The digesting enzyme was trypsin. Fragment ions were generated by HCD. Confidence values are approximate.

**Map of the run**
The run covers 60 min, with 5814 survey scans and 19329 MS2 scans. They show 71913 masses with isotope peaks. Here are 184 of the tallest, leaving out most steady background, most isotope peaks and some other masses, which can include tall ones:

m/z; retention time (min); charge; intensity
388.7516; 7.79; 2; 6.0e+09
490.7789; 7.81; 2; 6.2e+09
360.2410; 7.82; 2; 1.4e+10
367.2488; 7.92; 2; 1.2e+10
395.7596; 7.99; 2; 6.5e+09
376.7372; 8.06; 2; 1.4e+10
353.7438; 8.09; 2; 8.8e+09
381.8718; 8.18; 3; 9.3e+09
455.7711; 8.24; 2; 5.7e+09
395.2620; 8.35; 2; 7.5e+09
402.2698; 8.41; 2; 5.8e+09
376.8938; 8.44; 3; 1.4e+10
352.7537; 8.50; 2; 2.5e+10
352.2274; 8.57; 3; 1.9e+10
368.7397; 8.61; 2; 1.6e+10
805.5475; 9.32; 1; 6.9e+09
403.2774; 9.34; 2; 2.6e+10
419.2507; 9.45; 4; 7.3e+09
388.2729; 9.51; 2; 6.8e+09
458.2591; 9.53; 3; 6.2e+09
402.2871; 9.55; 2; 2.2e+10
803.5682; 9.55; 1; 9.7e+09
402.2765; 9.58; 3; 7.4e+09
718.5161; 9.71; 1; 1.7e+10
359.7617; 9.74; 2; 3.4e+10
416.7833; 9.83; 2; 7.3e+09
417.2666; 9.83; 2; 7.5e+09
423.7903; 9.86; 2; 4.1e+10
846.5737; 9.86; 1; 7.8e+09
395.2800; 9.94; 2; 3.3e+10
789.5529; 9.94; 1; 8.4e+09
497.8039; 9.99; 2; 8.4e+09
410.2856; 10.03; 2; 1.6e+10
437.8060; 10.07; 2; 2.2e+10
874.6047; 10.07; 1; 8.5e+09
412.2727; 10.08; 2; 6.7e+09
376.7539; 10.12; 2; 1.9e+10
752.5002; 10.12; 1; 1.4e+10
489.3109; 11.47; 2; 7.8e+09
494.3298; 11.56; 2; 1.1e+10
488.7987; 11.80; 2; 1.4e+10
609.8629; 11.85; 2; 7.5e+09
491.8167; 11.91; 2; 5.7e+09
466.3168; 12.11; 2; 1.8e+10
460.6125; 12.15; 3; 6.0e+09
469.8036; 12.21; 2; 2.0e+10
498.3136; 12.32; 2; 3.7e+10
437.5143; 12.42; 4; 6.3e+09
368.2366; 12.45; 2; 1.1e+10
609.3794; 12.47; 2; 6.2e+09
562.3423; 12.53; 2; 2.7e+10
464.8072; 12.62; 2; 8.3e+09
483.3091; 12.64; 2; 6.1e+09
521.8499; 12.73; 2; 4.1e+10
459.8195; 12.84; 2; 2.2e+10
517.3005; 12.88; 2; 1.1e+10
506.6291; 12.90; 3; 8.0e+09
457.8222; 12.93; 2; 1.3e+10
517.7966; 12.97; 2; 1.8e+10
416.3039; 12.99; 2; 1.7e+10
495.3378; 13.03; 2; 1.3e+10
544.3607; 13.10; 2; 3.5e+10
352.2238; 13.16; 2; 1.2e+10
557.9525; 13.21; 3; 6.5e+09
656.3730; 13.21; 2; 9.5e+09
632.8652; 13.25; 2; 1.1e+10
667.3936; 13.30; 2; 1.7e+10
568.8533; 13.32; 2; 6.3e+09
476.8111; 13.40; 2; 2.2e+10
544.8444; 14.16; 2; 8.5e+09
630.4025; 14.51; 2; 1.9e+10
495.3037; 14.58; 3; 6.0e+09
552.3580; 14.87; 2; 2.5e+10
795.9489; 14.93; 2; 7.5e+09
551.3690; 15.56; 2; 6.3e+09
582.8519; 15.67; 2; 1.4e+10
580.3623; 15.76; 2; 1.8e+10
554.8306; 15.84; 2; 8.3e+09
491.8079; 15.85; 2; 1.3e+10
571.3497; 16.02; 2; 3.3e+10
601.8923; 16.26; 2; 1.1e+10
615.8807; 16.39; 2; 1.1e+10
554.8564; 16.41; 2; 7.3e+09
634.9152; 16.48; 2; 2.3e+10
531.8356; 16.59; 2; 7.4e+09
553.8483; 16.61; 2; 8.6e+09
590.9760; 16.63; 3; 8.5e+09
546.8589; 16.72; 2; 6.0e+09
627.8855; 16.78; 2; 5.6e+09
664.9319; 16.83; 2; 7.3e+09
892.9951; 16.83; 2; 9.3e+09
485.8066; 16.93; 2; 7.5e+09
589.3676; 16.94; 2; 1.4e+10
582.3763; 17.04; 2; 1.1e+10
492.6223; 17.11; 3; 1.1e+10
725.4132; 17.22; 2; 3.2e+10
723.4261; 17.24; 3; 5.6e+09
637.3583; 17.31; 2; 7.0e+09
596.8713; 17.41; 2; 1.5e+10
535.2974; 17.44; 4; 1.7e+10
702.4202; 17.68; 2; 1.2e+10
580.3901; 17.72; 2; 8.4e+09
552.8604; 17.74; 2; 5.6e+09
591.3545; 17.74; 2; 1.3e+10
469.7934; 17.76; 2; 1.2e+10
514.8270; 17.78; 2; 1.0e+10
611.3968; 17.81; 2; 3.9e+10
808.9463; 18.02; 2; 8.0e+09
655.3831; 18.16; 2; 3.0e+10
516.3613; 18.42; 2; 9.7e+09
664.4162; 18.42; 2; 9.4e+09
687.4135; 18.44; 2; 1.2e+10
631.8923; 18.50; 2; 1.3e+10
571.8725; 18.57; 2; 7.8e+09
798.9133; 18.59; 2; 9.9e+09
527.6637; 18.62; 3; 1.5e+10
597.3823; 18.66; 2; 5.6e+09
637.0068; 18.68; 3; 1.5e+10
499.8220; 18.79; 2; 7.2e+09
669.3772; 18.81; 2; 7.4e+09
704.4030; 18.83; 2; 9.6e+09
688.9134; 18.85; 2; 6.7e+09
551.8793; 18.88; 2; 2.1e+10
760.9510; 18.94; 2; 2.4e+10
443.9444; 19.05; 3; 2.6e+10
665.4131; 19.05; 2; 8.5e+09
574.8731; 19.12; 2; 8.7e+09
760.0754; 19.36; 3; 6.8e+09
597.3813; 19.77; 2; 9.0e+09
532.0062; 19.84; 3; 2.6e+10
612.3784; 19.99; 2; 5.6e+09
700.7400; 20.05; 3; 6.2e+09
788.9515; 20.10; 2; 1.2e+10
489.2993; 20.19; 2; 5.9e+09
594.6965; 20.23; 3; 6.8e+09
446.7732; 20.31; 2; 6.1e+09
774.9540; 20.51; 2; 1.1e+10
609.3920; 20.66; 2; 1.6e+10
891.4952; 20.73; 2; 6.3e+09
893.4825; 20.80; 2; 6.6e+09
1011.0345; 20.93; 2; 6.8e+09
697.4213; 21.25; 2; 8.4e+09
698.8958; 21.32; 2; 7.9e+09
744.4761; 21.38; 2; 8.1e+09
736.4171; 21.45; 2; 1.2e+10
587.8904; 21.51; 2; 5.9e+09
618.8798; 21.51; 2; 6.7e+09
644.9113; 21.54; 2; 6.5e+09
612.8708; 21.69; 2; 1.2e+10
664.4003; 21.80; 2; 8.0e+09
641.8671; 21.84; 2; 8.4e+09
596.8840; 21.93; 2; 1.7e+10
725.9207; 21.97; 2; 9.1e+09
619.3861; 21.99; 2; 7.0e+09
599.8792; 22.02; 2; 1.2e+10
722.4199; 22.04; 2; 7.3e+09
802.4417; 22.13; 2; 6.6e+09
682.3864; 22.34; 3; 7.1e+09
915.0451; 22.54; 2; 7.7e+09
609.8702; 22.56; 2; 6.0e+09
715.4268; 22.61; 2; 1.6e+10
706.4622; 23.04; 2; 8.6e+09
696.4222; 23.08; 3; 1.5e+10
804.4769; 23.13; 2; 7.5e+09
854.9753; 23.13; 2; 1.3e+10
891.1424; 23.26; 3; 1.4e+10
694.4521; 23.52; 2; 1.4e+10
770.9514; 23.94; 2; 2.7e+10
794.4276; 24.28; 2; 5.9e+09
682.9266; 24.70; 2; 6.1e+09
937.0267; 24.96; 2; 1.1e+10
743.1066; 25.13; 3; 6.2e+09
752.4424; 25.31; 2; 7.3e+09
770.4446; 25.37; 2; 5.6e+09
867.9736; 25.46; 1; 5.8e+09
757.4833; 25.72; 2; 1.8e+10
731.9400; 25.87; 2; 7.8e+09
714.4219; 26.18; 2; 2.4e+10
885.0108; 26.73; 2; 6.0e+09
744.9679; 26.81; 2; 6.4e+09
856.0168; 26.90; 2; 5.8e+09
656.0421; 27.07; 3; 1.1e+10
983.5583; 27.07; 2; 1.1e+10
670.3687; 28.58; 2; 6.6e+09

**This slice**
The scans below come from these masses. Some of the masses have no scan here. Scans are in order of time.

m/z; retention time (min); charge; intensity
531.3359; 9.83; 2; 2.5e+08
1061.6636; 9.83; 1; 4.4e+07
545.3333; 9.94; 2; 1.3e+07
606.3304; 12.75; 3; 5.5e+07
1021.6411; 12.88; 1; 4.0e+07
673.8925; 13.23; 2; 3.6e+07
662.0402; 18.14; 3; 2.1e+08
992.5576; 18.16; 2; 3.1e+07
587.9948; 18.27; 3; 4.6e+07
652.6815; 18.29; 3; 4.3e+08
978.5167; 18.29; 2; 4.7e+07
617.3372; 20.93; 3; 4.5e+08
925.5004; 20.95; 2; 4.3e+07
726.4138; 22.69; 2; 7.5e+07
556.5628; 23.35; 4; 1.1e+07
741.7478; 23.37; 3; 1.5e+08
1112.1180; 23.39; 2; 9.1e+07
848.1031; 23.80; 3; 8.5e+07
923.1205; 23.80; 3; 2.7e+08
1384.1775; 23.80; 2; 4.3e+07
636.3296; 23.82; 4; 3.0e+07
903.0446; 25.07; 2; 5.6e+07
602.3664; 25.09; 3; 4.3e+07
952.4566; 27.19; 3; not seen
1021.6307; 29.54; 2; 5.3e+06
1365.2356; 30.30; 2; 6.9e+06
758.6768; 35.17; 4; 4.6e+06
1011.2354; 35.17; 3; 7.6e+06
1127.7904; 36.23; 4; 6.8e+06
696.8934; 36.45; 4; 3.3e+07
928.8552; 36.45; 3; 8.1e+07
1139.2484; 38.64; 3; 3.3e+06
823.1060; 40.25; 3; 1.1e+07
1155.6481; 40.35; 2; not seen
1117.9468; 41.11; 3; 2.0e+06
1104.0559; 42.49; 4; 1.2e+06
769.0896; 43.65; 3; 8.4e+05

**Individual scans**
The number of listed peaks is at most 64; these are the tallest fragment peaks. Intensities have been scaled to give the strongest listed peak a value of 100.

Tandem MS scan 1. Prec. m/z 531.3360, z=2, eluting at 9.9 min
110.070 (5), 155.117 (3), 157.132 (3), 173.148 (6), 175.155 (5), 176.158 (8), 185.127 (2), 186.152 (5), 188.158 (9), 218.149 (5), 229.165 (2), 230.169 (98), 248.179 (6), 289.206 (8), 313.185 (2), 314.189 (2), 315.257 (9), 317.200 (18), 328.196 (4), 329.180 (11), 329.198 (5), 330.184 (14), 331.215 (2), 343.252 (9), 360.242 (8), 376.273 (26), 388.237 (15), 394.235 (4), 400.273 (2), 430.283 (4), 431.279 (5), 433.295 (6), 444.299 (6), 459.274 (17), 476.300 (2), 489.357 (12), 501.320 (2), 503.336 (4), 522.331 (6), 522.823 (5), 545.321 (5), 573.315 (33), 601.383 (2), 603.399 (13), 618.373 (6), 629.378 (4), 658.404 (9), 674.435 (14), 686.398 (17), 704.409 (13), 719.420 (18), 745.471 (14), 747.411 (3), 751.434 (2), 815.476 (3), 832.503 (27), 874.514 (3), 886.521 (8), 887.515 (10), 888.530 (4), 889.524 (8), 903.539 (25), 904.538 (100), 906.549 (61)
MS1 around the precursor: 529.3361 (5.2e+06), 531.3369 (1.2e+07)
Peaks accounted for:
230.169 tag ion
376.273 y1+
317.200 b1+
686.398 b6+
459.274 b3+
388.237 b2+
745.471 y6+
674.435 y5+
603.399 y4+
658.404 a6+
360.242 a2+
289.206 a1+
433.295 y2+
522.331 p-H2O++
522.823 p-NH3++
431.279 a3+
629.378 b5+
601.383 a5+
313.185 internal AAIG
ID: (tmt)-SAAIGGK(tmt)
Reliability: fairly high, 90%
Competing matches: none close

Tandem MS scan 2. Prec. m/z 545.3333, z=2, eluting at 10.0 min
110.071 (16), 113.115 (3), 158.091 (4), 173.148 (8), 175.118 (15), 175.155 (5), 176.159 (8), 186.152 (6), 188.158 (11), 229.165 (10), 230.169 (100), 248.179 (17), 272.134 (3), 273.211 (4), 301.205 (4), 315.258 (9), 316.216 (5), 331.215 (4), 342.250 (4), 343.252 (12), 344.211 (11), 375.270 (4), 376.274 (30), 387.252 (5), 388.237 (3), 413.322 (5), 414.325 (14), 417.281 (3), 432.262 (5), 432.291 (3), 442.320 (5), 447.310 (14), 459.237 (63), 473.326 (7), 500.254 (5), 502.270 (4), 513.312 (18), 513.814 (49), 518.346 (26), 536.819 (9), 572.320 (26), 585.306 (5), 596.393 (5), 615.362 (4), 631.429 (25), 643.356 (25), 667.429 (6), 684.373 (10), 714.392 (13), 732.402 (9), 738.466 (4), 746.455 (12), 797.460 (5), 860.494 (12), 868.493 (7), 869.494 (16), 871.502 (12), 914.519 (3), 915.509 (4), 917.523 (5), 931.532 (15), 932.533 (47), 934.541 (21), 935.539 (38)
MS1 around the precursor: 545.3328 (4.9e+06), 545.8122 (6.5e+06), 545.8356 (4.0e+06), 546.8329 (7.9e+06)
Peaks accounted for:
230.169 tag ion
459.237 b3+
376.274 y1+
518.346 y3+
572.320 b4+
631.429 y4+
643.356 b5+
447.310 y2+
714.392 b6+
536.819 p-NH3++
316.216 y4++
615.362 a5+
ID: (ac)-M(ox)LRLAAK(tmt)
Reliability: very low, 25%
Competing matches: none close

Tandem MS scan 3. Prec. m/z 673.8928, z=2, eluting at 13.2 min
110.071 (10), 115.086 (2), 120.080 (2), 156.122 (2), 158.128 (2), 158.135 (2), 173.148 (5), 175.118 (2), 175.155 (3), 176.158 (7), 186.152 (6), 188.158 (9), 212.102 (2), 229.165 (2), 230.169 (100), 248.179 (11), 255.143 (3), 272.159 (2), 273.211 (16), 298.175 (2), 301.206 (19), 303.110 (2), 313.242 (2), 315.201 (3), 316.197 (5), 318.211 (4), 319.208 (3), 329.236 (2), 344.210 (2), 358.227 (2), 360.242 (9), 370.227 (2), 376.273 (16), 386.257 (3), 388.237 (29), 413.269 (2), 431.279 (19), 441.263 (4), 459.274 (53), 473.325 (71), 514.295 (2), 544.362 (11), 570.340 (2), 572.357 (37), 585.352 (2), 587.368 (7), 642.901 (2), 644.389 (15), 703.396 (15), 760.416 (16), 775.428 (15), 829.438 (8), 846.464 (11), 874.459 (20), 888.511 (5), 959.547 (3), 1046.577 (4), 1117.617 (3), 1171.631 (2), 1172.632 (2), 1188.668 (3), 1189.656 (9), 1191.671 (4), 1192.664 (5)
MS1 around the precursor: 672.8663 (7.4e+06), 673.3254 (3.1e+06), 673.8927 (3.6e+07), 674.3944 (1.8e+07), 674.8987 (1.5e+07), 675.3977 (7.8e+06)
Peaks accounted for:
230.169 tag ion
473.325 y2+
459.274 b3+
572.357 b4+
388.237 b2+
874.459 b7+
301.206 b1+
431.279 a3+
376.273 y1+
760.416 b6+
273.211 a1+
775.428 y5+
644.389 y4+
703.396 b5+
846.464 a7+
544.362 a4+
360.242 a2+
587.368 y3+
888.511 y6+
1046.577 y8+
441.263 b3-H2O+
959.547 y7+
570.340 y3-NH3+
370.227 b2-H2O+
303.110 internal MGN
212.102 internal NP
272.159 internal SAI
ID: (tmt)-ASAIMGNPK(tmt)
Reliability: high, 99%
Competing matches: none close

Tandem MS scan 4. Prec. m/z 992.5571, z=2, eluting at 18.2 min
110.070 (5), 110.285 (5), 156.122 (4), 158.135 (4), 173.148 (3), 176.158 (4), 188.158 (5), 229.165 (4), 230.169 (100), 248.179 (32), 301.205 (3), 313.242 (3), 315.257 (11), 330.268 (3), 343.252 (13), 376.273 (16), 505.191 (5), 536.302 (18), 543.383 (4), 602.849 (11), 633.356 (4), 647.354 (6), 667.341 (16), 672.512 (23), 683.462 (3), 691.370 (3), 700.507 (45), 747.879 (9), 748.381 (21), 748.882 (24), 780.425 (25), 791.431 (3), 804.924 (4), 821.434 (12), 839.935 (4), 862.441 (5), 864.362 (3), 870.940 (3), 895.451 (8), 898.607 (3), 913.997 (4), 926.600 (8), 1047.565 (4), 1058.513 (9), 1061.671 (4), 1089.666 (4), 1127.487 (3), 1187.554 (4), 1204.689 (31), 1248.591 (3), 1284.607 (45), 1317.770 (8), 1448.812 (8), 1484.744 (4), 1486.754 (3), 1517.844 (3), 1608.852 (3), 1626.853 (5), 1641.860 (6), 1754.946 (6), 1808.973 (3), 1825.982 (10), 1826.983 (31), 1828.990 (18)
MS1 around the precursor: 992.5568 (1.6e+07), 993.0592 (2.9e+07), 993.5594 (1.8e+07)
Peaks accounted for:
230.169 tag ion
1284.607 y8+
700.507 b2+
1204.689 b6+
780.425 y4+
672.512 a2+
536.302 y2+
376.273 y1+
667.341 y3+
343.252 b1+
821.434 y9++
602.849 b6++
315.257 a1+
1058.513 y6+
1317.770 b7+
895.451 y5+
926.600 b4+
1448.812 b8+
1641.860 y9+
505.191 internal PEYD
804.924 b9++
1187.554 y7+
1089.666 b5+
1061.671 a5+
1608.852 b9+
898.607 a4+
ID: (tmt)-LK(tmt)PEYDIMC(cam)K(tmt)
Reliability: high, 99%
Competing matches: none close

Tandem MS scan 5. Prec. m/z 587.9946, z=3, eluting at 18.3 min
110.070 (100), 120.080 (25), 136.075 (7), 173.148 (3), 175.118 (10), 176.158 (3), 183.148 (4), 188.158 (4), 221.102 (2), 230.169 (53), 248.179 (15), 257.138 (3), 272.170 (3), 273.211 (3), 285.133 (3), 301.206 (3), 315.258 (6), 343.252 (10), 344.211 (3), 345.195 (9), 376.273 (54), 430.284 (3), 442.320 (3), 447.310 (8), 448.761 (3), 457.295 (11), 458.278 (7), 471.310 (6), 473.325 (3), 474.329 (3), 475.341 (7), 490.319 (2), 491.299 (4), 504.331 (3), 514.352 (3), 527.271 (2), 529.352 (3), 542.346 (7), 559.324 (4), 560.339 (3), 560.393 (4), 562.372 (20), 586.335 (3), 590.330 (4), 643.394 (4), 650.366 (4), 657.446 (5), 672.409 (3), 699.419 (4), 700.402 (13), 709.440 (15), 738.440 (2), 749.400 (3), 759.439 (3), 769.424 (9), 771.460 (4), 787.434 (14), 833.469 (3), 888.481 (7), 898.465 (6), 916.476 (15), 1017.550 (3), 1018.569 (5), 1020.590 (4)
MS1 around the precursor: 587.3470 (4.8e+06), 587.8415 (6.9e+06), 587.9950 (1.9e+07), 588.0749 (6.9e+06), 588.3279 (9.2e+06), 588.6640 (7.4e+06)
Peaks accounted for:
110.070 H immonium
376.273 y1+
230.169 tag ion
120.080 F immonium
562.372 y3+
709.440 y4+
916.476 b6+
787.434 b5+
700.402 b4+
769.424 b5-H2O+
345.195 b1+
475.341 y2+
458.278 b2+
888.481 a6+
898.465 b6-H2O+
559.324 a3+
257.138 internal HF-CO
430.284 a2+
759.439 a5+
285.133 internal HF
672.409 a4+
527.271 b7++
ID: (tmt)-DIELSEHFSVK(tmt)
Reliability: high, 99%
Competing matches: none close

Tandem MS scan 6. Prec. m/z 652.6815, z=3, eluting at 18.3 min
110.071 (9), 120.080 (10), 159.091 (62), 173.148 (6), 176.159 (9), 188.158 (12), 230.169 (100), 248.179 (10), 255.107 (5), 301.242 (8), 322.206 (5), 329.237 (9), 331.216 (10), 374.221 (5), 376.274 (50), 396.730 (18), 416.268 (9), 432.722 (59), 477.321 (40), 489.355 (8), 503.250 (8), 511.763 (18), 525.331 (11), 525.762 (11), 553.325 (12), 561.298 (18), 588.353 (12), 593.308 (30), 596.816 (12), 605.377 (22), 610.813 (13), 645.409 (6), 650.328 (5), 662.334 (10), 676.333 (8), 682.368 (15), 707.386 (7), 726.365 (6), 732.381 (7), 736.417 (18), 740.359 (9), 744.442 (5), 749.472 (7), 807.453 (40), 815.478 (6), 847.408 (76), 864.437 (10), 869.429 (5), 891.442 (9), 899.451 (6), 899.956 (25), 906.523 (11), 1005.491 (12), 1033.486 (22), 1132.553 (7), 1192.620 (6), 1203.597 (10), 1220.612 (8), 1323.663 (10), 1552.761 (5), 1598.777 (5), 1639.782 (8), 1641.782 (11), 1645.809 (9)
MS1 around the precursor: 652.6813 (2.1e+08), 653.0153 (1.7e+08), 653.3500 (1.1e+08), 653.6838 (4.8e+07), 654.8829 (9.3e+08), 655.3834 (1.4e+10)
Peaks accounted for:
230.169 tag ion
847.408 b5-NH3+
159.091 W immonium
432.722 b5++
376.274 y1+
807.453 y5+
477.321 y2+
593.308 b3+
1033.486 b6-NH3+
605.377 y3+
736.417 y4+
682.368 y9++
610.813 b8++
588.353 y3-NH3+
525.762 b6++
906.523 y6+
120.080 F immonium
1203.597 b8-NH3+
331.216 b1+
864.437 b5+
740.359 b10++
1220.612 b8+
676.333 b9++
1132.553 b7-NH3+
732.381 b4-NH3+
1192.620 a8+
ID: (tmt)-TFDRDWVAMQTK(tmt)
Reliability: high, 99%
Competing matches: none close

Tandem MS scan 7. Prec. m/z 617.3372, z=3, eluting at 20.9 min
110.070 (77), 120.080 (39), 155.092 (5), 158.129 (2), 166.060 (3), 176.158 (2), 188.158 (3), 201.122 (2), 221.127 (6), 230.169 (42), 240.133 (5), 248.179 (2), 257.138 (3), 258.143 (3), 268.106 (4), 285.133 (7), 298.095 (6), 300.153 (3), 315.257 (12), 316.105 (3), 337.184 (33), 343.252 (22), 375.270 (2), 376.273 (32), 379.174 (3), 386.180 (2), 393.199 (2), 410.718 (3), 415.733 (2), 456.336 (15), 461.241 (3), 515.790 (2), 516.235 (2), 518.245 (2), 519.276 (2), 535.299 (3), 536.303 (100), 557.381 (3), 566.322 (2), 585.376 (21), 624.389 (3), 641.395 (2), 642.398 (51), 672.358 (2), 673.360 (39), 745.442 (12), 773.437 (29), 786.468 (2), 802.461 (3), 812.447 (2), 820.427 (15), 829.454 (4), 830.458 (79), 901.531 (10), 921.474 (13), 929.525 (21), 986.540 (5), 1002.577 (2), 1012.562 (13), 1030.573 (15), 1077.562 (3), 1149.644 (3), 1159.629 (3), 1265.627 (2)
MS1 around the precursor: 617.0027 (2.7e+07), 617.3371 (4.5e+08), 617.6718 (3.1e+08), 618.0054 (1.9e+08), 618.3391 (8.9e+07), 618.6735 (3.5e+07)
Peaks accounted for:
536.303 y2+
830.458 b6+
110.070 H immonium
642.398 b4+
230.169 tag ion
120.080 F immonium
673.360 y3+
337.184 y3++
376.273 y1+
773.437 b5+
343.252 b1+
929.525 b7+
585.376 b3+
456.336 b2+
820.427 y4+
1030.573 b8+
1012.562 b8-H2O+
921.474 y5+
745.442 a5+
315.257 a1+
901.531 a7+
285.133 internal FH
298.095 internal HC(cam)
240.133 internal GVT-H2O
557.381 a3+
1077.562 y7+
258.143 internal GVT
410.718 y4++
257.138 internal FH-CO
1159.629 b9-H2O+
624.389 b4-H2O+
802.461 a6+
300.153 internal LEG
461.241 y5++
386.180 internal TFH
201.122 internal VT
1265.627 y9+
519.276 y2-NH3+
1002.577 a8+
812.447 b6-H2O+
ID: (tmt)-ILEGMGVTFHC(cam)K(tmt)
Reliability: high, 99%
Competing matches: none close

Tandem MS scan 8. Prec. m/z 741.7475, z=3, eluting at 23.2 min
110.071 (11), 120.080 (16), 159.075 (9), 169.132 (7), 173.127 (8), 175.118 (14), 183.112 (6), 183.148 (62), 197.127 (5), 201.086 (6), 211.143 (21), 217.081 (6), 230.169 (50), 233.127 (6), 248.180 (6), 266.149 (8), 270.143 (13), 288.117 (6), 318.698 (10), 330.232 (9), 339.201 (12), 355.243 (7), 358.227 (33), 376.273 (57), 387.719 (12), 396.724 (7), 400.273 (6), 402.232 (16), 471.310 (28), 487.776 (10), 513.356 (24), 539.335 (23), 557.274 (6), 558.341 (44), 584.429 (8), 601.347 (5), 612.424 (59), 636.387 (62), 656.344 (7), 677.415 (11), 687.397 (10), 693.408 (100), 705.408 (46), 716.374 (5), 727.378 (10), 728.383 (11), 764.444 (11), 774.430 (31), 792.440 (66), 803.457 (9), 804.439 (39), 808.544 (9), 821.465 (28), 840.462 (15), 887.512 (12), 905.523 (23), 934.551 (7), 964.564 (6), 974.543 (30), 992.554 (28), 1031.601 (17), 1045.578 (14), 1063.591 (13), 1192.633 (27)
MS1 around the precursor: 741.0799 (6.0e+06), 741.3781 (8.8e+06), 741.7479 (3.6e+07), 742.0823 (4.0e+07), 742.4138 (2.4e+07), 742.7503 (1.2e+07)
Peaks accounted for:
693.408 y4+
792.440 b5+
183.148 internal PI-CO
636.387 y3+
376.273 y1+
230.169 tag ion
705.408 b4+
558.341 b3+
804.439 y5-NH3+
358.227 b1+
774.430 b5-H2O+
974.543 b7-H2O+
471.310 b2+
821.465 y5+
992.554 b7+
1192.633 b9+
539.335 y2+
905.523 b6+
211.143 internal PI
1031.601 y7+
120.080 F immonium
1045.578 b8-H2O+
1063.591 b8+
339.201 internal PIQ
887.512 b6-H2O+
764.444 a5+
677.415 a4+
687.397 b4-H2O+
318.698 y3++
159.075 internal SA
330.232 a1+
934.551 y6+
288.117 internal SAE
201.086 internal AE
964.564 a7+
ID: (tmt)-QLSFSLSAEPIQGPYK(tmt)
Reliability: high, 99%
Competing matches: none close

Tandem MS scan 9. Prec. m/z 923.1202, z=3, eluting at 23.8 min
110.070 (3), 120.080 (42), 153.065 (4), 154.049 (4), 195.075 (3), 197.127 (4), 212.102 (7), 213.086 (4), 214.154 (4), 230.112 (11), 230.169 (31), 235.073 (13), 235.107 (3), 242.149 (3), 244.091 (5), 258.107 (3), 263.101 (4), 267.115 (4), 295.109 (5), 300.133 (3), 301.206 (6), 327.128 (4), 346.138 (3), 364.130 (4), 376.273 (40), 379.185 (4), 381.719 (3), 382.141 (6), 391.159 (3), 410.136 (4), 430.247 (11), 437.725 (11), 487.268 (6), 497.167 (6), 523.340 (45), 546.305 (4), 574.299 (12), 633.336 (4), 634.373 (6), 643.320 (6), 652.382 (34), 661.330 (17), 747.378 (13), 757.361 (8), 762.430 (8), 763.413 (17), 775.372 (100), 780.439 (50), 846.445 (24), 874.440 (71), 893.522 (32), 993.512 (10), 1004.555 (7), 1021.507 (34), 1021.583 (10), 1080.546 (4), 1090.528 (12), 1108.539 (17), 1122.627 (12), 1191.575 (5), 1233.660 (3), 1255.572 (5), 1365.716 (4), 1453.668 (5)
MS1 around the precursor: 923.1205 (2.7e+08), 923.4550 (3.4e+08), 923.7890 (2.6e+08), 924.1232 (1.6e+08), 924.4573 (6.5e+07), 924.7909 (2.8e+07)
Peaks accounted for:
775.372 b6+
874.440 b7+
780.439 y4+
523.340 y2+
120.080 F immonium
376.273 y1+
652.382 y3+
1021.507 b8+
893.522 y5+
230.169 tag ion
846.445 a7+
1108.539 b9+
763.413 y4-NH3+
661.330 b5+
235.073 internal SM(ox)
747.378 a6+
574.299 b4+
1122.627 y7+
1090.528 b9-H2O+
230.112 internal QT
430.247 b2+
993.512 a8+
1021.583 y6+
762.430 y4-H2O+
757.361 b6-H2O+
1004.555 y6-NH3+
212.102 internal QT-H2O
301.206 b1+
382.141 internal FSM(ox)
487.268 b3+
643.320 b5-H2O+
497.167 internal SM(ox)FD
634.373 y3-H2O+
244.091 internal DQ
1453.668 b12-CH4SO+
1191.575 b10-CH4SO+
295.109 internal M(ox)F
1255.572 b10+
410.136 internal M(ox)FD
263.101 internal FD
267.115 internal M(ox)F-CO
364.130 internal FSM(ox)-H2O
546.305 a4+
633.336 a5+
1365.716 y9+
1080.546 a9+
214.154 internal QI-CO
381.719 y4-H2O++
1233.660 y8-NH3+
258.107 internal QE
235.107 internal FS
242.149 internal QI
391.159 internal FDQ
ID: (tmt)-AEGSSNVFSM(ox)FDQTQIQEFK(tmt)
Reliability: high, 99%
Competing matches: none close

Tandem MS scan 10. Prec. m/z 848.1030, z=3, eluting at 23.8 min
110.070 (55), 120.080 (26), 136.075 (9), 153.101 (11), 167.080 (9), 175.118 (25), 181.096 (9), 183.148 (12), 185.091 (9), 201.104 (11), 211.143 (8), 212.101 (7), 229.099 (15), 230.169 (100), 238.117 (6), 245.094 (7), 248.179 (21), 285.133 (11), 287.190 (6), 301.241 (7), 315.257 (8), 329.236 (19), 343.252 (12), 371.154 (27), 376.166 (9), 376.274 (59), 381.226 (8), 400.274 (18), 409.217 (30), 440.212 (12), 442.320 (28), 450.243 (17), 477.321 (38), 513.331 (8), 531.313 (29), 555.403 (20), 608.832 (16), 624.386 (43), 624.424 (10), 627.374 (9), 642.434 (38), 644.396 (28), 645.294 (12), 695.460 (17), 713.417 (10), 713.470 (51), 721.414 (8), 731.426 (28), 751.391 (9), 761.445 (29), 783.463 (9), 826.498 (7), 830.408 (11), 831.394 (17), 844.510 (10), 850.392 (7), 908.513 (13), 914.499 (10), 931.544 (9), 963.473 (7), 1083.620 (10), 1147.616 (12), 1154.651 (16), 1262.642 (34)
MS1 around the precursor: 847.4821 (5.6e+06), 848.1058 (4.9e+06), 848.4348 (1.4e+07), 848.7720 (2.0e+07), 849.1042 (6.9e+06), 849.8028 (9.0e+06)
Peaks accounted for:
230.169 tag ion
376.274 y1+
110.070 H immonium
624.386 y3+
477.321 y2+
1262.642 b10+
531.313 b3+
761.445 y4+
731.426 b5+
644.396 b4+
120.080 F immonium
400.274 b2+
908.513 y5+
1147.616 b9+
844.510 b6+
713.417 b5-H2O+
931.544 b7+
381.226 y4++
826.498 b6-H2O+
287.190 b1+
ID: (tmt)-GLMISLSTDDPM(ox)QFHFTK(tmt)
Reliability: high, 99%
Competing matches: none close

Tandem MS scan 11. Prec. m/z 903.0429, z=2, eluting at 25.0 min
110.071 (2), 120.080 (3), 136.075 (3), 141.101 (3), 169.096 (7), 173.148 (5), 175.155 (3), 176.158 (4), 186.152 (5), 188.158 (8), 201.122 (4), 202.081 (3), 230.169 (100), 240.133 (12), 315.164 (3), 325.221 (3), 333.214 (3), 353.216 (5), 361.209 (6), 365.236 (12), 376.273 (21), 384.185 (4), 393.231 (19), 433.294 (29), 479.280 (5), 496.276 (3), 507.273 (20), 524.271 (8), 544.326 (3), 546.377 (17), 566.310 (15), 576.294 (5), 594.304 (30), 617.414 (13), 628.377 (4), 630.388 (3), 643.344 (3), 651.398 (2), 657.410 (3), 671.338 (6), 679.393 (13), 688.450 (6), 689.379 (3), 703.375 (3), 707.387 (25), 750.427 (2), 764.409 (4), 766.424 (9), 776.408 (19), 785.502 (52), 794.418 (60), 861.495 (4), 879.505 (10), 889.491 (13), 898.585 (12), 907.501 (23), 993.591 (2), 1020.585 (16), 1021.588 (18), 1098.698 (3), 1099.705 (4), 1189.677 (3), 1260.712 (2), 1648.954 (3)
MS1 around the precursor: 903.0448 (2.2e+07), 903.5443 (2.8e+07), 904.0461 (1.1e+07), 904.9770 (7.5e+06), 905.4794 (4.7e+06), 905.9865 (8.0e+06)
Peaks accounted for:
230.169 tag ion
794.418 b5+
785.502 y6+
594.304 b3+
433.294 y2+
707.387 b4+
907.501 b6+
376.273 y1+
507.273 b2+
393.231 b1+
776.408 b5-H2O+
1021.588 b7+ iso1
546.377 y3+
1020.585 b7+
566.310 a3+
889.491 b6-H2O+
679.393 a4+
617.414 y4+
365.236 a1+
898.585 y7+
240.133 internal PAA
879.505 a6+
766.424 a5+
169.096 internal PA
688.450 y5+
479.280 a2+
576.294 b3-H2O+
353.216 internal LPAA
1099.705 y9+ iso1
201.122 internal SL
1098.698 y9+
141.101 internal PA-CO
136.075 Y immonium
202.081 internal NS
315.164 internal NSL
689.379 b4-H2O+
ID: (tmt)-YNSLSILPAALGK(tmt)
Reliability: high, 99%
Competing matches: none close

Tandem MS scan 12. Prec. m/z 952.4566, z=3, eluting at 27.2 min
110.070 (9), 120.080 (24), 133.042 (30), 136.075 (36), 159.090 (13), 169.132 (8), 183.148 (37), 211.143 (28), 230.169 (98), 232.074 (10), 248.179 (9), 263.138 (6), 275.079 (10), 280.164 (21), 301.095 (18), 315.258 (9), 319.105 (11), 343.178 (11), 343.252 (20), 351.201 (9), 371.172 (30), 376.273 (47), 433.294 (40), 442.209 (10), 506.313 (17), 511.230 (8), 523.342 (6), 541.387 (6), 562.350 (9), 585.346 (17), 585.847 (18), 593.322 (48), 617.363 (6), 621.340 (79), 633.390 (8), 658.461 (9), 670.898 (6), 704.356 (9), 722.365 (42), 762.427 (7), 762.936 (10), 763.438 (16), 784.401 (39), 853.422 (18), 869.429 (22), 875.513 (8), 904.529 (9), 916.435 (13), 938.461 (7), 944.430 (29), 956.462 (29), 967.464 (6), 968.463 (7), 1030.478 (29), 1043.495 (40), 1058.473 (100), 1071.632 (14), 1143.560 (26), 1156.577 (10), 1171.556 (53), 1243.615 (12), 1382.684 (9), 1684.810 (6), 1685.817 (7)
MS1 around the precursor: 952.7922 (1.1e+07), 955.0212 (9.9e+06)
Peaks accounted for:
1058.473 b6+
230.169 tag ion
621.340 b3+
1171.556 b7+
593.322 y3+
376.273 y1+
722.365 y4+
433.294 y2+
1043.495 y7+
784.401 b4+
183.148 internal IP-CO
136.075 Y immonium
133.042 C(cam) immonium
371.172 internal PLC(cam)
1030.478 a6+
956.462 y6+
944.430 b5+
211.143 internal IP
1143.560 a7+
120.080 F immonium
869.429 y5+
343.252 b1+
301.095 internal C(cam)AS-H2O
506.313 b2+
916.435 a5+
1243.615 y9+
319.105 internal C(cam)AS
442.209 internal PLC(cam)A
232.074 internal C(cam)A
1156.577 y8+
275.079 internal C(cam)N
704.356 y4-H2O+
315.258 a1+
1685.817 y13+ iso1
938.461 y6-H2O+
1684.810 y13+
ID: (tmt)-LYDYC(cam)NIPLC(cam)ASLSSFEC(cam)GK(tmt)
Reliability: high, 99%
Competing matches: none close

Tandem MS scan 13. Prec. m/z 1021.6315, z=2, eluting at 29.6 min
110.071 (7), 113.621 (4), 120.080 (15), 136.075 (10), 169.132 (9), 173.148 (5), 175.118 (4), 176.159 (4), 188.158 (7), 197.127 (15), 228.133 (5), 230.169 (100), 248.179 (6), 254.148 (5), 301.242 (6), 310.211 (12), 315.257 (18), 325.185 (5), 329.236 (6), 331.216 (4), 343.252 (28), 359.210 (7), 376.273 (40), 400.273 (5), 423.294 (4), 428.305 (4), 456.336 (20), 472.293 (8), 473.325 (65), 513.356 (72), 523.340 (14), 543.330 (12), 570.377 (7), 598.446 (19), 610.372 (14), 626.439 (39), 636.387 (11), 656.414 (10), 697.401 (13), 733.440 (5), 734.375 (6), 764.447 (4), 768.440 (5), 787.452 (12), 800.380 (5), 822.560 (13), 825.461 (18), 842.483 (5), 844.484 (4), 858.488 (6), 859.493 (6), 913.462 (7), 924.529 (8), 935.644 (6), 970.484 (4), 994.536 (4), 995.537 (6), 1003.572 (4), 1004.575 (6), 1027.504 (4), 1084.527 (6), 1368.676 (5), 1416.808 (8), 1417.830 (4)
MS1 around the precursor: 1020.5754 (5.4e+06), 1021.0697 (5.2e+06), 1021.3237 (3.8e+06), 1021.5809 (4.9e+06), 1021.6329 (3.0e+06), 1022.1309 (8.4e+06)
Peaks accounted for:
230.169 tag ion
513.356 b3+
473.325 y2+
376.273 y1+
626.439 b4+
343.252 b1+
456.336 b2+
598.446 a4+
315.257 a1+
197.127 internal PV
822.560 b6+
310.211 internal IPV
636.387 y3+
136.075 Y immonium
169.132 internal PV-CO
1416.808 y10+
935.644 b7+
423.294 internal IPVI
994.536 y6+
764.447 y4+
ID: (tmt)-ILGIPVIITEQYPK(tmt)
Reliability: high, 99%
Competing matches: none close

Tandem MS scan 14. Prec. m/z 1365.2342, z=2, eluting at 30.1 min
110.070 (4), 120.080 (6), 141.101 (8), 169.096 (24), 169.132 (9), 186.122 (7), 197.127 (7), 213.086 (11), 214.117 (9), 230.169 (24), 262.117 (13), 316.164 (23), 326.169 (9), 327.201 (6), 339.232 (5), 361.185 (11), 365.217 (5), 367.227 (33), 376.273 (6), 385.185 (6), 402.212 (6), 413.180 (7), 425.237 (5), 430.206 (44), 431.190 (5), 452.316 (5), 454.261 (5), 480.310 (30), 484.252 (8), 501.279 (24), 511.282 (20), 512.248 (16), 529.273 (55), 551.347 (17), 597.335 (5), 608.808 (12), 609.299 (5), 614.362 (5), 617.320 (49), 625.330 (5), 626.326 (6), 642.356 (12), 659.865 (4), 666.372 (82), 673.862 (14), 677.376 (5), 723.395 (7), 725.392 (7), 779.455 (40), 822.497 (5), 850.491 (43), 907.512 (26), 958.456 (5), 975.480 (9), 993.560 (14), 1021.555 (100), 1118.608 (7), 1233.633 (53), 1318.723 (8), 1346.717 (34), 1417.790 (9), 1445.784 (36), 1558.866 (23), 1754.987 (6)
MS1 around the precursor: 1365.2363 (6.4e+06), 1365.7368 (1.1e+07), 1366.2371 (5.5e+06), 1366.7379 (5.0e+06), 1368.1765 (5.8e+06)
Peaks accounted for:
1021.555 b8+
666.372 b4+
529.273 internal PAFNV
1233.633 b10+
430.206 internal PAFN
850.491 b6+
779.455 b5+
1445.784 b12+
1346.717 b11+
367.227 b1+
480.310 b2+
907.512 b7+
230.169 tag ion
169.096 internal PA
1558.866 b13+
316.164 internal PAF
551.347 b3+
993.560 a8+
262.117 internal FN
642.356 internal PAFNVI
213.086 internal PD
361.185 internal FNV
975.480 y10+
1417.790 a12+
169.132 internal PV-CO
214.117 internal NV
326.169 internal PDL
1318.723 a11+
141.101 internal PA-CO
197.127 internal PV
723.395 b12++
1118.608 b9+
186.122 internal NV-CO
626.326 internal PVPAFN
1754.987 b15+
327.201 internal NVI
120.080 F immonium
365.217 internal PVPA
425.237 internal PDLV
958.456 y10-NH3+
339.232 a1+
452.316 a2+
822.497 a6+
110.070 H immonium
ID: (tmt)-HIADLAGNPDLVLPVPAFNVINGGS
Reliability: high, 99%
Competing matches: none close

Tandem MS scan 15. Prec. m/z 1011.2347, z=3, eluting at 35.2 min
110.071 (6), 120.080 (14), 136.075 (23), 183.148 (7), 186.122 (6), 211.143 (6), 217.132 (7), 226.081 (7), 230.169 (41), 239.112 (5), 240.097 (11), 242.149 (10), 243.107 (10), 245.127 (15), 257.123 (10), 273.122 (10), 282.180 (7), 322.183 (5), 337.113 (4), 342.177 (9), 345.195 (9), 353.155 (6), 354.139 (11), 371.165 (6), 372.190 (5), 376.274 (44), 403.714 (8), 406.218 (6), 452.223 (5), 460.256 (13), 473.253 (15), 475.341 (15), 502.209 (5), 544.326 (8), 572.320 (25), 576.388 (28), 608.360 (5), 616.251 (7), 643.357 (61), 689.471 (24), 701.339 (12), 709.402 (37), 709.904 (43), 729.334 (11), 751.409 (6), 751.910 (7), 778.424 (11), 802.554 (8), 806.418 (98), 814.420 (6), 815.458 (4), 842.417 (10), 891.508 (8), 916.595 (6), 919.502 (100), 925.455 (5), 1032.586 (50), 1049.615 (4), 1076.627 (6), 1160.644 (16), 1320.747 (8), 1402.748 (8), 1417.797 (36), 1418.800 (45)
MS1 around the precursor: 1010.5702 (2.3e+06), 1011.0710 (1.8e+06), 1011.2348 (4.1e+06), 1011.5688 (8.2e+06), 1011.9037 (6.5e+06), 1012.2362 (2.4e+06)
Peaks accounted for:
919.502 b6+
806.418 b5+
643.357 b4+
1032.586 b7+
1418.800 y10+ iso1
376.274 y1+
709.904 y10++ iso1
230.169 tag ion
709.402 y10++
1417.797 y10+
576.388 y3+
572.320 b3+
689.471 y4+
136.075 Y immonium
1160.644 b8+
475.341 y2+
245.127 internal PF
473.253 b2+
120.080 F immonium
729.334 internal PPFC(cam)NL
778.424 a5+
257.123 internal QQ
243.107 internal QN
242.149 internal IQ
342.177 internal QNV
345.195 b1+
802.554 y5+
1320.747 y9+
891.508 a6+
544.326 a3+
1402.748 b10+
616.251 internal PPFC(cam)N
217.132 internal PF-CO
183.148 internal IP-CO
211.143 internal IP
916.595 y6+
371.165 internal QQN
1076.627 y7+
502.209 internal PPFC(cam)
ID: (tmt)-DQVAYLIQQNVIPPFC(cam)NLLTVK(tmt)
Reliability: high, 99%
Competing matches: none close

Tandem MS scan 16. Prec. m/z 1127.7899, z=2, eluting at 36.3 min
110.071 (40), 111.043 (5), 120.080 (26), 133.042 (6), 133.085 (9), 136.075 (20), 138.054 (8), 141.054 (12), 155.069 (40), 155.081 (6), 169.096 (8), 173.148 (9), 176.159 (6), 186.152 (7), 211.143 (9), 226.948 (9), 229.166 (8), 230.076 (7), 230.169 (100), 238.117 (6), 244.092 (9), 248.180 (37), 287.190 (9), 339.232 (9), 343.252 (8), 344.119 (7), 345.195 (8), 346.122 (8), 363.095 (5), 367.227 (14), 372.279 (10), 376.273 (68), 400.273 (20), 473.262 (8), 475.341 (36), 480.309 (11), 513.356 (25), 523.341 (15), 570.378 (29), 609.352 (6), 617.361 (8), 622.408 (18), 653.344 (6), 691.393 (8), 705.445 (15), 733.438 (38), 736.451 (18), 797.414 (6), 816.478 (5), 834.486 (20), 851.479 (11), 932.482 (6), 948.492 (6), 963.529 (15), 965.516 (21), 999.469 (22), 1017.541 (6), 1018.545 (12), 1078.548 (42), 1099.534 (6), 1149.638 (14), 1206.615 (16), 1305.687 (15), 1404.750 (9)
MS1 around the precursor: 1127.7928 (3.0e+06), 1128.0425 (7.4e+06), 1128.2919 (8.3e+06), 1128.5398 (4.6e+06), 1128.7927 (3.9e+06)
Peaks accounted for: no assignments
ID: not identified
A peptide near this m/z would explain some peaks: (tmt)-GILGYTEDQVVSC(cam)DFNSNSHSSTFDAGAGIALNDNFVK(tmt)/4 at m/z 1127.79, with y1+ 376.273, b2+ 400.273, y2+ 475.341, b4+ 570.378, y3+ 622.408, y4+ 736.451, y5+ 851.479, b7+ 963.529, b9+ 1206.615, b10+ 1305.687, b11+ 1404.750

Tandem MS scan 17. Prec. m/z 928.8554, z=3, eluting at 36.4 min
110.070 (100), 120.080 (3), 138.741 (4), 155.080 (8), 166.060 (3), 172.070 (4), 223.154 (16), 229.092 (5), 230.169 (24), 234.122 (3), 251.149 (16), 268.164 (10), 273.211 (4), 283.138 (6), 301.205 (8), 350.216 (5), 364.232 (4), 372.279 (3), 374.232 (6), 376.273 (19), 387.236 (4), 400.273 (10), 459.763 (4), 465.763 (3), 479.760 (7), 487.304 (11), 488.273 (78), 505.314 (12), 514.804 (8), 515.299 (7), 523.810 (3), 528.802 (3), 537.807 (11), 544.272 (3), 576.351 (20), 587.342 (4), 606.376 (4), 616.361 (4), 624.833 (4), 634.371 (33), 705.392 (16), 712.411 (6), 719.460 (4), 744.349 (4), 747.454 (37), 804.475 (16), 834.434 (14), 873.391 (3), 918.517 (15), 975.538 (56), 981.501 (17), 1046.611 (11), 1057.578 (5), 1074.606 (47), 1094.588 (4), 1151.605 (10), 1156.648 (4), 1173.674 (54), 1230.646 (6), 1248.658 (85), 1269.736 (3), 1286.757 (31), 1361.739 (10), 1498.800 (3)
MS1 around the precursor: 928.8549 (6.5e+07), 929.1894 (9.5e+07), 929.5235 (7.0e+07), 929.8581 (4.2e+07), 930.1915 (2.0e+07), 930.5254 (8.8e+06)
Peaks accounted for:
110.070 H immonium
1248.658 y9+
975.538 b8+
1173.674 b10+
1074.606 b9+
747.454 b5+
634.371 b4+
1286.757 b11+
230.169 tag ion
576.351 y3+
376.273 y1+
981.501 y6+
223.154 internal IH-CO
251.149 internal IH
804.475 b6+
705.392 y4+
918.517 b7+
834.434 y5+
505.314 y2+
487.304 b3+
1046.611 a9+
400.273 b2+
1361.739 y10+
268.164 internal LPG
1151.605 y8+
155.080 internal PG
301.205 b1+
712.411 b12++
1230.646 y9-H2O+
350.216 internal VIH
1057.578 b9-NH3+
229.092 internal GNG
364.232 internal IHL
606.376 a4+
624.833 y9++
1094.588 y7+
616.361 b4-H2O+
1156.648 b10-NH3+
273.211 a1+
172.070 internal GN
719.460 a5+
1269.736 b11-NH3+
544.272 internal PGLFE
120.080 F immonium
372.279 a2+
1498.800 y11+
ID: (tmt)-AVSFIGNGVVIHLPGLFEEAEK(tmt)
Reliability: high, 99%
Competing matches: none close

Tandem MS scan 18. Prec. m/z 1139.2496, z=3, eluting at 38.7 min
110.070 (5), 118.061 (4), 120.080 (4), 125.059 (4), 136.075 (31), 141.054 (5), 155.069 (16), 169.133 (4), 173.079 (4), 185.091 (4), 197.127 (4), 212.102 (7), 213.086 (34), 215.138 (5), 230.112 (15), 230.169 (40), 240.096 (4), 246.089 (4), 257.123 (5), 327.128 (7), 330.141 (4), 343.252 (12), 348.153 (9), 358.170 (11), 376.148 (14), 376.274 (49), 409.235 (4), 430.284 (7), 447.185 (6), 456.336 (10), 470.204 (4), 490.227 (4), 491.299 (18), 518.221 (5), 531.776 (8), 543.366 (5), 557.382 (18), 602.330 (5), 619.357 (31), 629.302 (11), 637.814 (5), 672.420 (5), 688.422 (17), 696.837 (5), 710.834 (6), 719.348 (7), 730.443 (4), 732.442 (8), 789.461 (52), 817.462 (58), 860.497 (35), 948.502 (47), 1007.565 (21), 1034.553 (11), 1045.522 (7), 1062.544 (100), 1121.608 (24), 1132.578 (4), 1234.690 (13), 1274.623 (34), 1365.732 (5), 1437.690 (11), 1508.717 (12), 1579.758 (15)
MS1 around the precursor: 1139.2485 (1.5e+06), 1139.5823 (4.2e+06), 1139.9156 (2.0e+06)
Peaks accounted for:
1062.544 b7+
817.462 b5+
789.461 y5+
376.274 y1+
948.502 b6+
230.169 tag ion
860.497 y6+
1274.623 b9+
213.086 internal PD
619.357 y3+
136.075 Y immonium
1121.608 y8+
1007.565 y7+
557.382 b3+
491.299 y2+
688.422 b4+
230.112 internal TQ
1579.758 b12+
376.148 internal PDY
1234.690 y9+
1508.717 b11+
343.252 b1+
1437.690 b10+
358.170 internal TQQ
1034.553 a7+
456.336 b2+
732.442 y4+
1045.522 b7-NH3+
327.128 internal NPD
212.102 internal NP
447.185 internal PDYA
1365.732 y10+
518.221 internal PDYAA
257.123 internal QQ
215.138 internal LT
602.330 y3-NH3+
197.127 internal LT-H2O
246.089 internal MN
120.080 F immonium
185.091 internal PD-CO
ID: (tmt)-LLTMEMNPDYAAITQQMLNFAGLQDK(tmt) selected as M+1
Reliability: high, 99%
Competing matches: none close

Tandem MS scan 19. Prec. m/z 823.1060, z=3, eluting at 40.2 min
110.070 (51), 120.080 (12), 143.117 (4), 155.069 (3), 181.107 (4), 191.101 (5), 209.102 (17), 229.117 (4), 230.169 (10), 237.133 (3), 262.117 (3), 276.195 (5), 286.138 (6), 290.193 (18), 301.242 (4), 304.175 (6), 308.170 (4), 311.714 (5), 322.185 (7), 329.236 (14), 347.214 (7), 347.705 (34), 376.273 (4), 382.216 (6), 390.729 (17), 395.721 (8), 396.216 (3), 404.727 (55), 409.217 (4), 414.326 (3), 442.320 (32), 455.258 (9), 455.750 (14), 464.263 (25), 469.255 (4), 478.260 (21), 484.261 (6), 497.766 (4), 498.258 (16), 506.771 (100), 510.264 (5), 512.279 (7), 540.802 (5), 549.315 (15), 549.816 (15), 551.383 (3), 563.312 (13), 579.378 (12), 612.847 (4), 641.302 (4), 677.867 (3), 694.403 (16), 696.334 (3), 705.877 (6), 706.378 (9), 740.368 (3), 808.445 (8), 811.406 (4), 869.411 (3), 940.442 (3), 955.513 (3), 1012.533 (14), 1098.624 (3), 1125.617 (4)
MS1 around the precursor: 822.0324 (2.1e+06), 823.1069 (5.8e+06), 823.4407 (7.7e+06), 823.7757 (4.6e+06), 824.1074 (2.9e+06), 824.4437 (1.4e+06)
Peaks accounted for:
506.771 b7++
404.727 b5++
110.070 H immonium
347.705 b4++
442.320 b2+
478.260 b6++
290.193 b3++
209.102 internal HA
498.258 b7-NH3++
694.403 b4+
329.236 b1+
1012.533 b7+
563.312 b8++
579.378 b3+
120.080 F immonium
230.169 tag ion
706.378 b11++ iso1
395.721 b5-H2O++
808.445 b5+
322.185 internal HAI
512.279 y5+
705.877 b11++
286.138 internal VEG
191.101 y2+
612.847 b9++
469.255 b6-H2O++
308.170 internal VHA
497.766 b7-H2O++
301.242 a1+
1125.617 b8+
181.107 internal HA-CO
229.117 internal VE
409.217 internal TVHA
955.513 b6+
396.216 b5-NH3++
237.133 internal VH
551.383 a3+
414.326 a2+
262.117 internal NF
ID: (tmt)-VIHDNFGIVEGLMTTVHAITA
Reliability: high, 99%
Competing matches: none close

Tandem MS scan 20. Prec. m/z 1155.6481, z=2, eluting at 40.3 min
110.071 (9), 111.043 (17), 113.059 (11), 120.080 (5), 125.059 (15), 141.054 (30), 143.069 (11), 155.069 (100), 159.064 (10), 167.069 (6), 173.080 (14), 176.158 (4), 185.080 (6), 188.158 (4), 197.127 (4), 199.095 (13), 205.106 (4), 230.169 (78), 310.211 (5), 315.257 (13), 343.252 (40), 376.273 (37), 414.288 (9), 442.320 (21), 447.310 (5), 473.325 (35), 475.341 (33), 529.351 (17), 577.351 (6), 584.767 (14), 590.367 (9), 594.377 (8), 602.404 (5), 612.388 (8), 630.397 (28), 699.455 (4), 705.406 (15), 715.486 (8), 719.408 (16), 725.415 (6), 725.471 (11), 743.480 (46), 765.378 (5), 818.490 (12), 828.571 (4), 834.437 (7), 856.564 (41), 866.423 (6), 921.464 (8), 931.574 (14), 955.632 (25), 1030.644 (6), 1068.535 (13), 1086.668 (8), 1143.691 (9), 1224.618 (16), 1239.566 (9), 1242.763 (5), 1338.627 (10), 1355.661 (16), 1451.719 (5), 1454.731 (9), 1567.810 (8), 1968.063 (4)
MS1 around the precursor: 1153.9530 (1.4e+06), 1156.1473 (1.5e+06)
Peaks accounted for:
230.169 tag ion
743.480 b5+
856.564 b6+
343.252 b1+
376.273 y1+
475.341 y2+
630.397 b4+
955.632 b7+
442.320 b2+
529.351 b3+
1355.661 y10+
1224.618 y9+
719.408 y4+
315.257 a1+
1068.535 y7+
725.471 b5-H2O+
1338.627 y10-NH3+
1143.691 b9+
590.367 y3+
1454.731 y11+
921.464 y6+
715.486 a5+
1567.810 y12+
612.388 b4-H2O+
1086.668 b8+
834.437 y5+
1242.763 b10+
120.080 F immonium
602.404 a4+
828.571 a6+
ID: (tmt)-LVSTLLVMGVFSDEDVK(tmt)
Reliability: high, 99%
Competing matches: none close

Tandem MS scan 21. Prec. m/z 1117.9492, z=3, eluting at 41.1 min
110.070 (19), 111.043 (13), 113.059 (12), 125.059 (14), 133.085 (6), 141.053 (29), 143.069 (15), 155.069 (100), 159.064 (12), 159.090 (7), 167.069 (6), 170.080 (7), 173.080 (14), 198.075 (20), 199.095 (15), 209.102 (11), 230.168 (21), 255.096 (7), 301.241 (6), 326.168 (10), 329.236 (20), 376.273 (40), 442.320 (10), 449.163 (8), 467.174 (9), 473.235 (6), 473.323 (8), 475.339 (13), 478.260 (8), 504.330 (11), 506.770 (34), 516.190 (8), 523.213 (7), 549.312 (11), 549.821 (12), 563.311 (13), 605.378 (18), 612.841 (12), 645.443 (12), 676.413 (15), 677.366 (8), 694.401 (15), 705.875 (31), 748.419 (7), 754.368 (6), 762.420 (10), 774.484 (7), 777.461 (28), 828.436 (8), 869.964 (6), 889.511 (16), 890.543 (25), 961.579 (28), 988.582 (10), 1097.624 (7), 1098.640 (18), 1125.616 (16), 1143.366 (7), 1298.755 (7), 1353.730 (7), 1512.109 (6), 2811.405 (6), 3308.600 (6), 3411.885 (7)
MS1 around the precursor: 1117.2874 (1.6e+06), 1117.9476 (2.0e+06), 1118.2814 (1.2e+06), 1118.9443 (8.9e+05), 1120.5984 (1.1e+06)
Peaks accounted for: no assignments
ID: none found

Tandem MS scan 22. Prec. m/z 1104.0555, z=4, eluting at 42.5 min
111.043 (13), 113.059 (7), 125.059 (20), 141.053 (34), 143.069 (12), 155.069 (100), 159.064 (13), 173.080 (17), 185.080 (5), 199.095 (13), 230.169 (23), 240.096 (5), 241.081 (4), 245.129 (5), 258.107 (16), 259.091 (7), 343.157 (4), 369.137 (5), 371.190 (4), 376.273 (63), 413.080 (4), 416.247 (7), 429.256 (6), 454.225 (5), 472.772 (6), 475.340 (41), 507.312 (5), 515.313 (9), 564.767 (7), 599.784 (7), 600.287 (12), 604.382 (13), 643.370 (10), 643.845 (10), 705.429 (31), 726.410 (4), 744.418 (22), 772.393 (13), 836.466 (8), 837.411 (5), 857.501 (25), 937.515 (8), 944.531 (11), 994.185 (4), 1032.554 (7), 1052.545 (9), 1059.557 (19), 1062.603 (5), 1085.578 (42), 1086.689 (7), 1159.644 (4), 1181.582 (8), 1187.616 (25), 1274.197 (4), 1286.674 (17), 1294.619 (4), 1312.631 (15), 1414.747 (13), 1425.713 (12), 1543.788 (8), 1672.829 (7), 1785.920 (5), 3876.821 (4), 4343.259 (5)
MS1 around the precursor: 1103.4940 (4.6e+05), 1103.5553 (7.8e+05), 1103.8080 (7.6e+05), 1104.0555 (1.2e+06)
Peaks accounted for:
376.273 y1+
475.340 y2+
705.429 y4+
857.501 b5+
1187.616 b8+
230.169 tag ion
744.418 b4+
1059.557 b7+
1286.674 b9+
258.107 internal QE
1312.631 y9+
604.382 y3+
1414.747 b10+
1425.713 y10+
944.531 b6+
643.370 b3+
515.313 b2+
1052.545 y7+
1181.582 y8+
937.515 y6+
836.466 y5+
1543.788 b11+
1672.829 b12+
259.091 internal EE
416.247 b1+
1785.920 b13+
245.129 internal LM
240.096 internal QE-H2O
371.190 internal ELQ
343.157 internal DQV
1294.619 y9-H2O+
726.410 b4-H2O+
241.081 internal EE-H2O
ID: (tmt)-WVQTLSDQVQEELQSSQVTQELTVLMEDTMTEVK(tmt) selected as M+2
Reliability: fairly high, 90%
Competing matches: none close

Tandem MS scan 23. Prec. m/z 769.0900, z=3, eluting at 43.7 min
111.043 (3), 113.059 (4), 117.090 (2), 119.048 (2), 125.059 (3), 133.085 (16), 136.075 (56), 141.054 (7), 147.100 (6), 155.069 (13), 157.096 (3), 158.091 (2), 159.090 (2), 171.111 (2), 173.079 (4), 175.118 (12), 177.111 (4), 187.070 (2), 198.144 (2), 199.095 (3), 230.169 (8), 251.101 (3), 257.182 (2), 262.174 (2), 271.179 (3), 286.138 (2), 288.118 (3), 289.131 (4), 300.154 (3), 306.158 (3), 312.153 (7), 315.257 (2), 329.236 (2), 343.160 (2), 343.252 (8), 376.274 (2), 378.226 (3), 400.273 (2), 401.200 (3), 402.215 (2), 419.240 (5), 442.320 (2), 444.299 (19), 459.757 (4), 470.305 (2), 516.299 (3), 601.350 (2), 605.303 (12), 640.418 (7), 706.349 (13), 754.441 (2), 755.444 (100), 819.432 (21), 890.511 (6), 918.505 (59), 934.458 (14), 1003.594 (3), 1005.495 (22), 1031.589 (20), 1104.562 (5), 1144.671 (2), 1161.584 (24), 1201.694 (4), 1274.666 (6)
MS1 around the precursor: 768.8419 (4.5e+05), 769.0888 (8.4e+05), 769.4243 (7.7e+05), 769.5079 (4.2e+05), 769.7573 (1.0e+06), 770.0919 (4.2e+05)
Peaks accounted for:
755.444 b5+
918.505 b6+
136.075 Y immonium
1161.584 y11+
1005.495 y9+
819.432 y7+
1031.589 b7+
444.299 b2+
934.458 y8+
706.349 y6+
175.118 y1+
605.303 y5+
230.169 tag ion
343.252 b1+
640.418 b4+
312.153 internal PVD
1274.666 y12+
890.511 a6+
419.240 y3+
1104.562 y10+
1201.694 b9+
289.131 y2-NH3+
1003.594 a7+
401.200 internal ADLT
288.118 internal TGE
306.158 y2+
157.096 internal GV
300.154 internal ADL
315.257 a1+
187.070 internal AD
286.138 internal VAD
402.215 y3-NH3+
1144.671 b8+
158.091 y1-NH3+
343.160 internal GVAD
171.111 internal LG
ID: (tmt)-ITPVDYLLGVADLTGELMR
Reliability: low, 50%
Competing matches: (tmt)-LTPVDYLLGVADLTGELMR (low, 50%)
Leucine and isoleucine cannot be told apart here.

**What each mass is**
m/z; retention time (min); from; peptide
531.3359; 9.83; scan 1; (tmt)-SAAIGGK(tmt)
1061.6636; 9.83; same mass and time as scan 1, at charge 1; (tmt)-SAAIGGK(tmt)
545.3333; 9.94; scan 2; (ac)-M(ox)LRLAAK(tmt) (only a guess)
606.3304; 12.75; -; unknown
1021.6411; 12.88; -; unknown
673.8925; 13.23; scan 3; (tmt)-ASAIMGNPK(tmt)
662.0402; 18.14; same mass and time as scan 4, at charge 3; (tmt)-LK(tmt)PEYDIMC(cam)K(tmt)
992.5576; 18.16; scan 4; (tmt)-LK(tmt)PEYDIMC(cam)K(tmt)
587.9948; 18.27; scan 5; (tmt)-DIELSEHFSVK(tmt)
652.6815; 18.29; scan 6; (tmt)-TFDRDWVAMQTK(tmt)
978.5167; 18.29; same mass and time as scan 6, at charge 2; (tmt)-TFDRDWVAMQTK(tmt)
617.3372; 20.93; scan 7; (tmt)-ILEGMGVTFHC(cam)K(tmt)
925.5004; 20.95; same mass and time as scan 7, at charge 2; (tmt)-ILEGMGVTFHC(cam)K(tmt)
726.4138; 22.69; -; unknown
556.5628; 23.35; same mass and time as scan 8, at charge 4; (tmt)-QLSFSLSAEPIQGPYK(tmt)
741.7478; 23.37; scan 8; (tmt)-QLSFSLSAEPIQGPYK(tmt)
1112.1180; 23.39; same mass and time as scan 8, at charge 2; (tmt)-QLSFSLSAEPIQGPYK(tmt)
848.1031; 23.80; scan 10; (tmt)-GLMISLSTDDPM(ox)QFHFTK(tmt)
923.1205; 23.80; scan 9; (tmt)-AEGSSNVFSM(ox)FDQTQIQEFK(tmt)
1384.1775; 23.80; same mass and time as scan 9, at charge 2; (tmt)-AEGSSNVFSM(ox)FDQTQIQEFK(tmt)
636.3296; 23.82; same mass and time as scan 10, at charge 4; (tmt)-GLMISLSTDDPM(ox)QFHFTK(tmt)
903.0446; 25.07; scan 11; (tmt)-YNSLSILPAALGK(tmt)
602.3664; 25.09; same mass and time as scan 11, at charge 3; (tmt)-YNSLSILPAALGK(tmt)
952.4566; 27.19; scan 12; (tmt)-LYDYC(cam)NIPLC(cam)ASLSSFEC(cam)GK(tmt)
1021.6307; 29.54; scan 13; (tmt)-ILGIPVIITEQYPK(tmt)
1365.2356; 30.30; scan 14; (tmt)-HIADLAGNPDLVLPVPAFNVINGGS
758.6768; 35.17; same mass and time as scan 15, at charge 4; (tmt)-DQVAYLIQQNVIPPFC(cam)NLLTVK(tmt)
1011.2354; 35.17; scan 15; (tmt)-DQVAYLIQQNVIPPFC(cam)NLLTVK(tmt)
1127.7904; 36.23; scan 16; unknown
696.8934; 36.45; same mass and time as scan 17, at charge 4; (tmt)-AVSFIGNGVVIHLPGLFEEAEK(tmt)
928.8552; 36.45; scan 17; (tmt)-AVSFIGNGVVIHLPGLFEEAEK(tmt)
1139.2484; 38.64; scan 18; (tmt)-LLTMEMNPDYAAITQQMLNFAGLQDK(tmt) selected as M+1
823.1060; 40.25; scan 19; (tmt)-VIHDNFGIVEGLMTTVHAITA
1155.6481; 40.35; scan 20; (tmt)-LVSTLLVMGVFSDEDVK(tmt)
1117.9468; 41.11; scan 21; unknown
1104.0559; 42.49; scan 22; (tmt)-WVQTLSDQVQEELQSSQVTQELTVLMEDTMTEVK(tmt) selected as M+2
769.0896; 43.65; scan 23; (tmt)-ITPVDYLLGVADLTGELMR (I or L uncertain)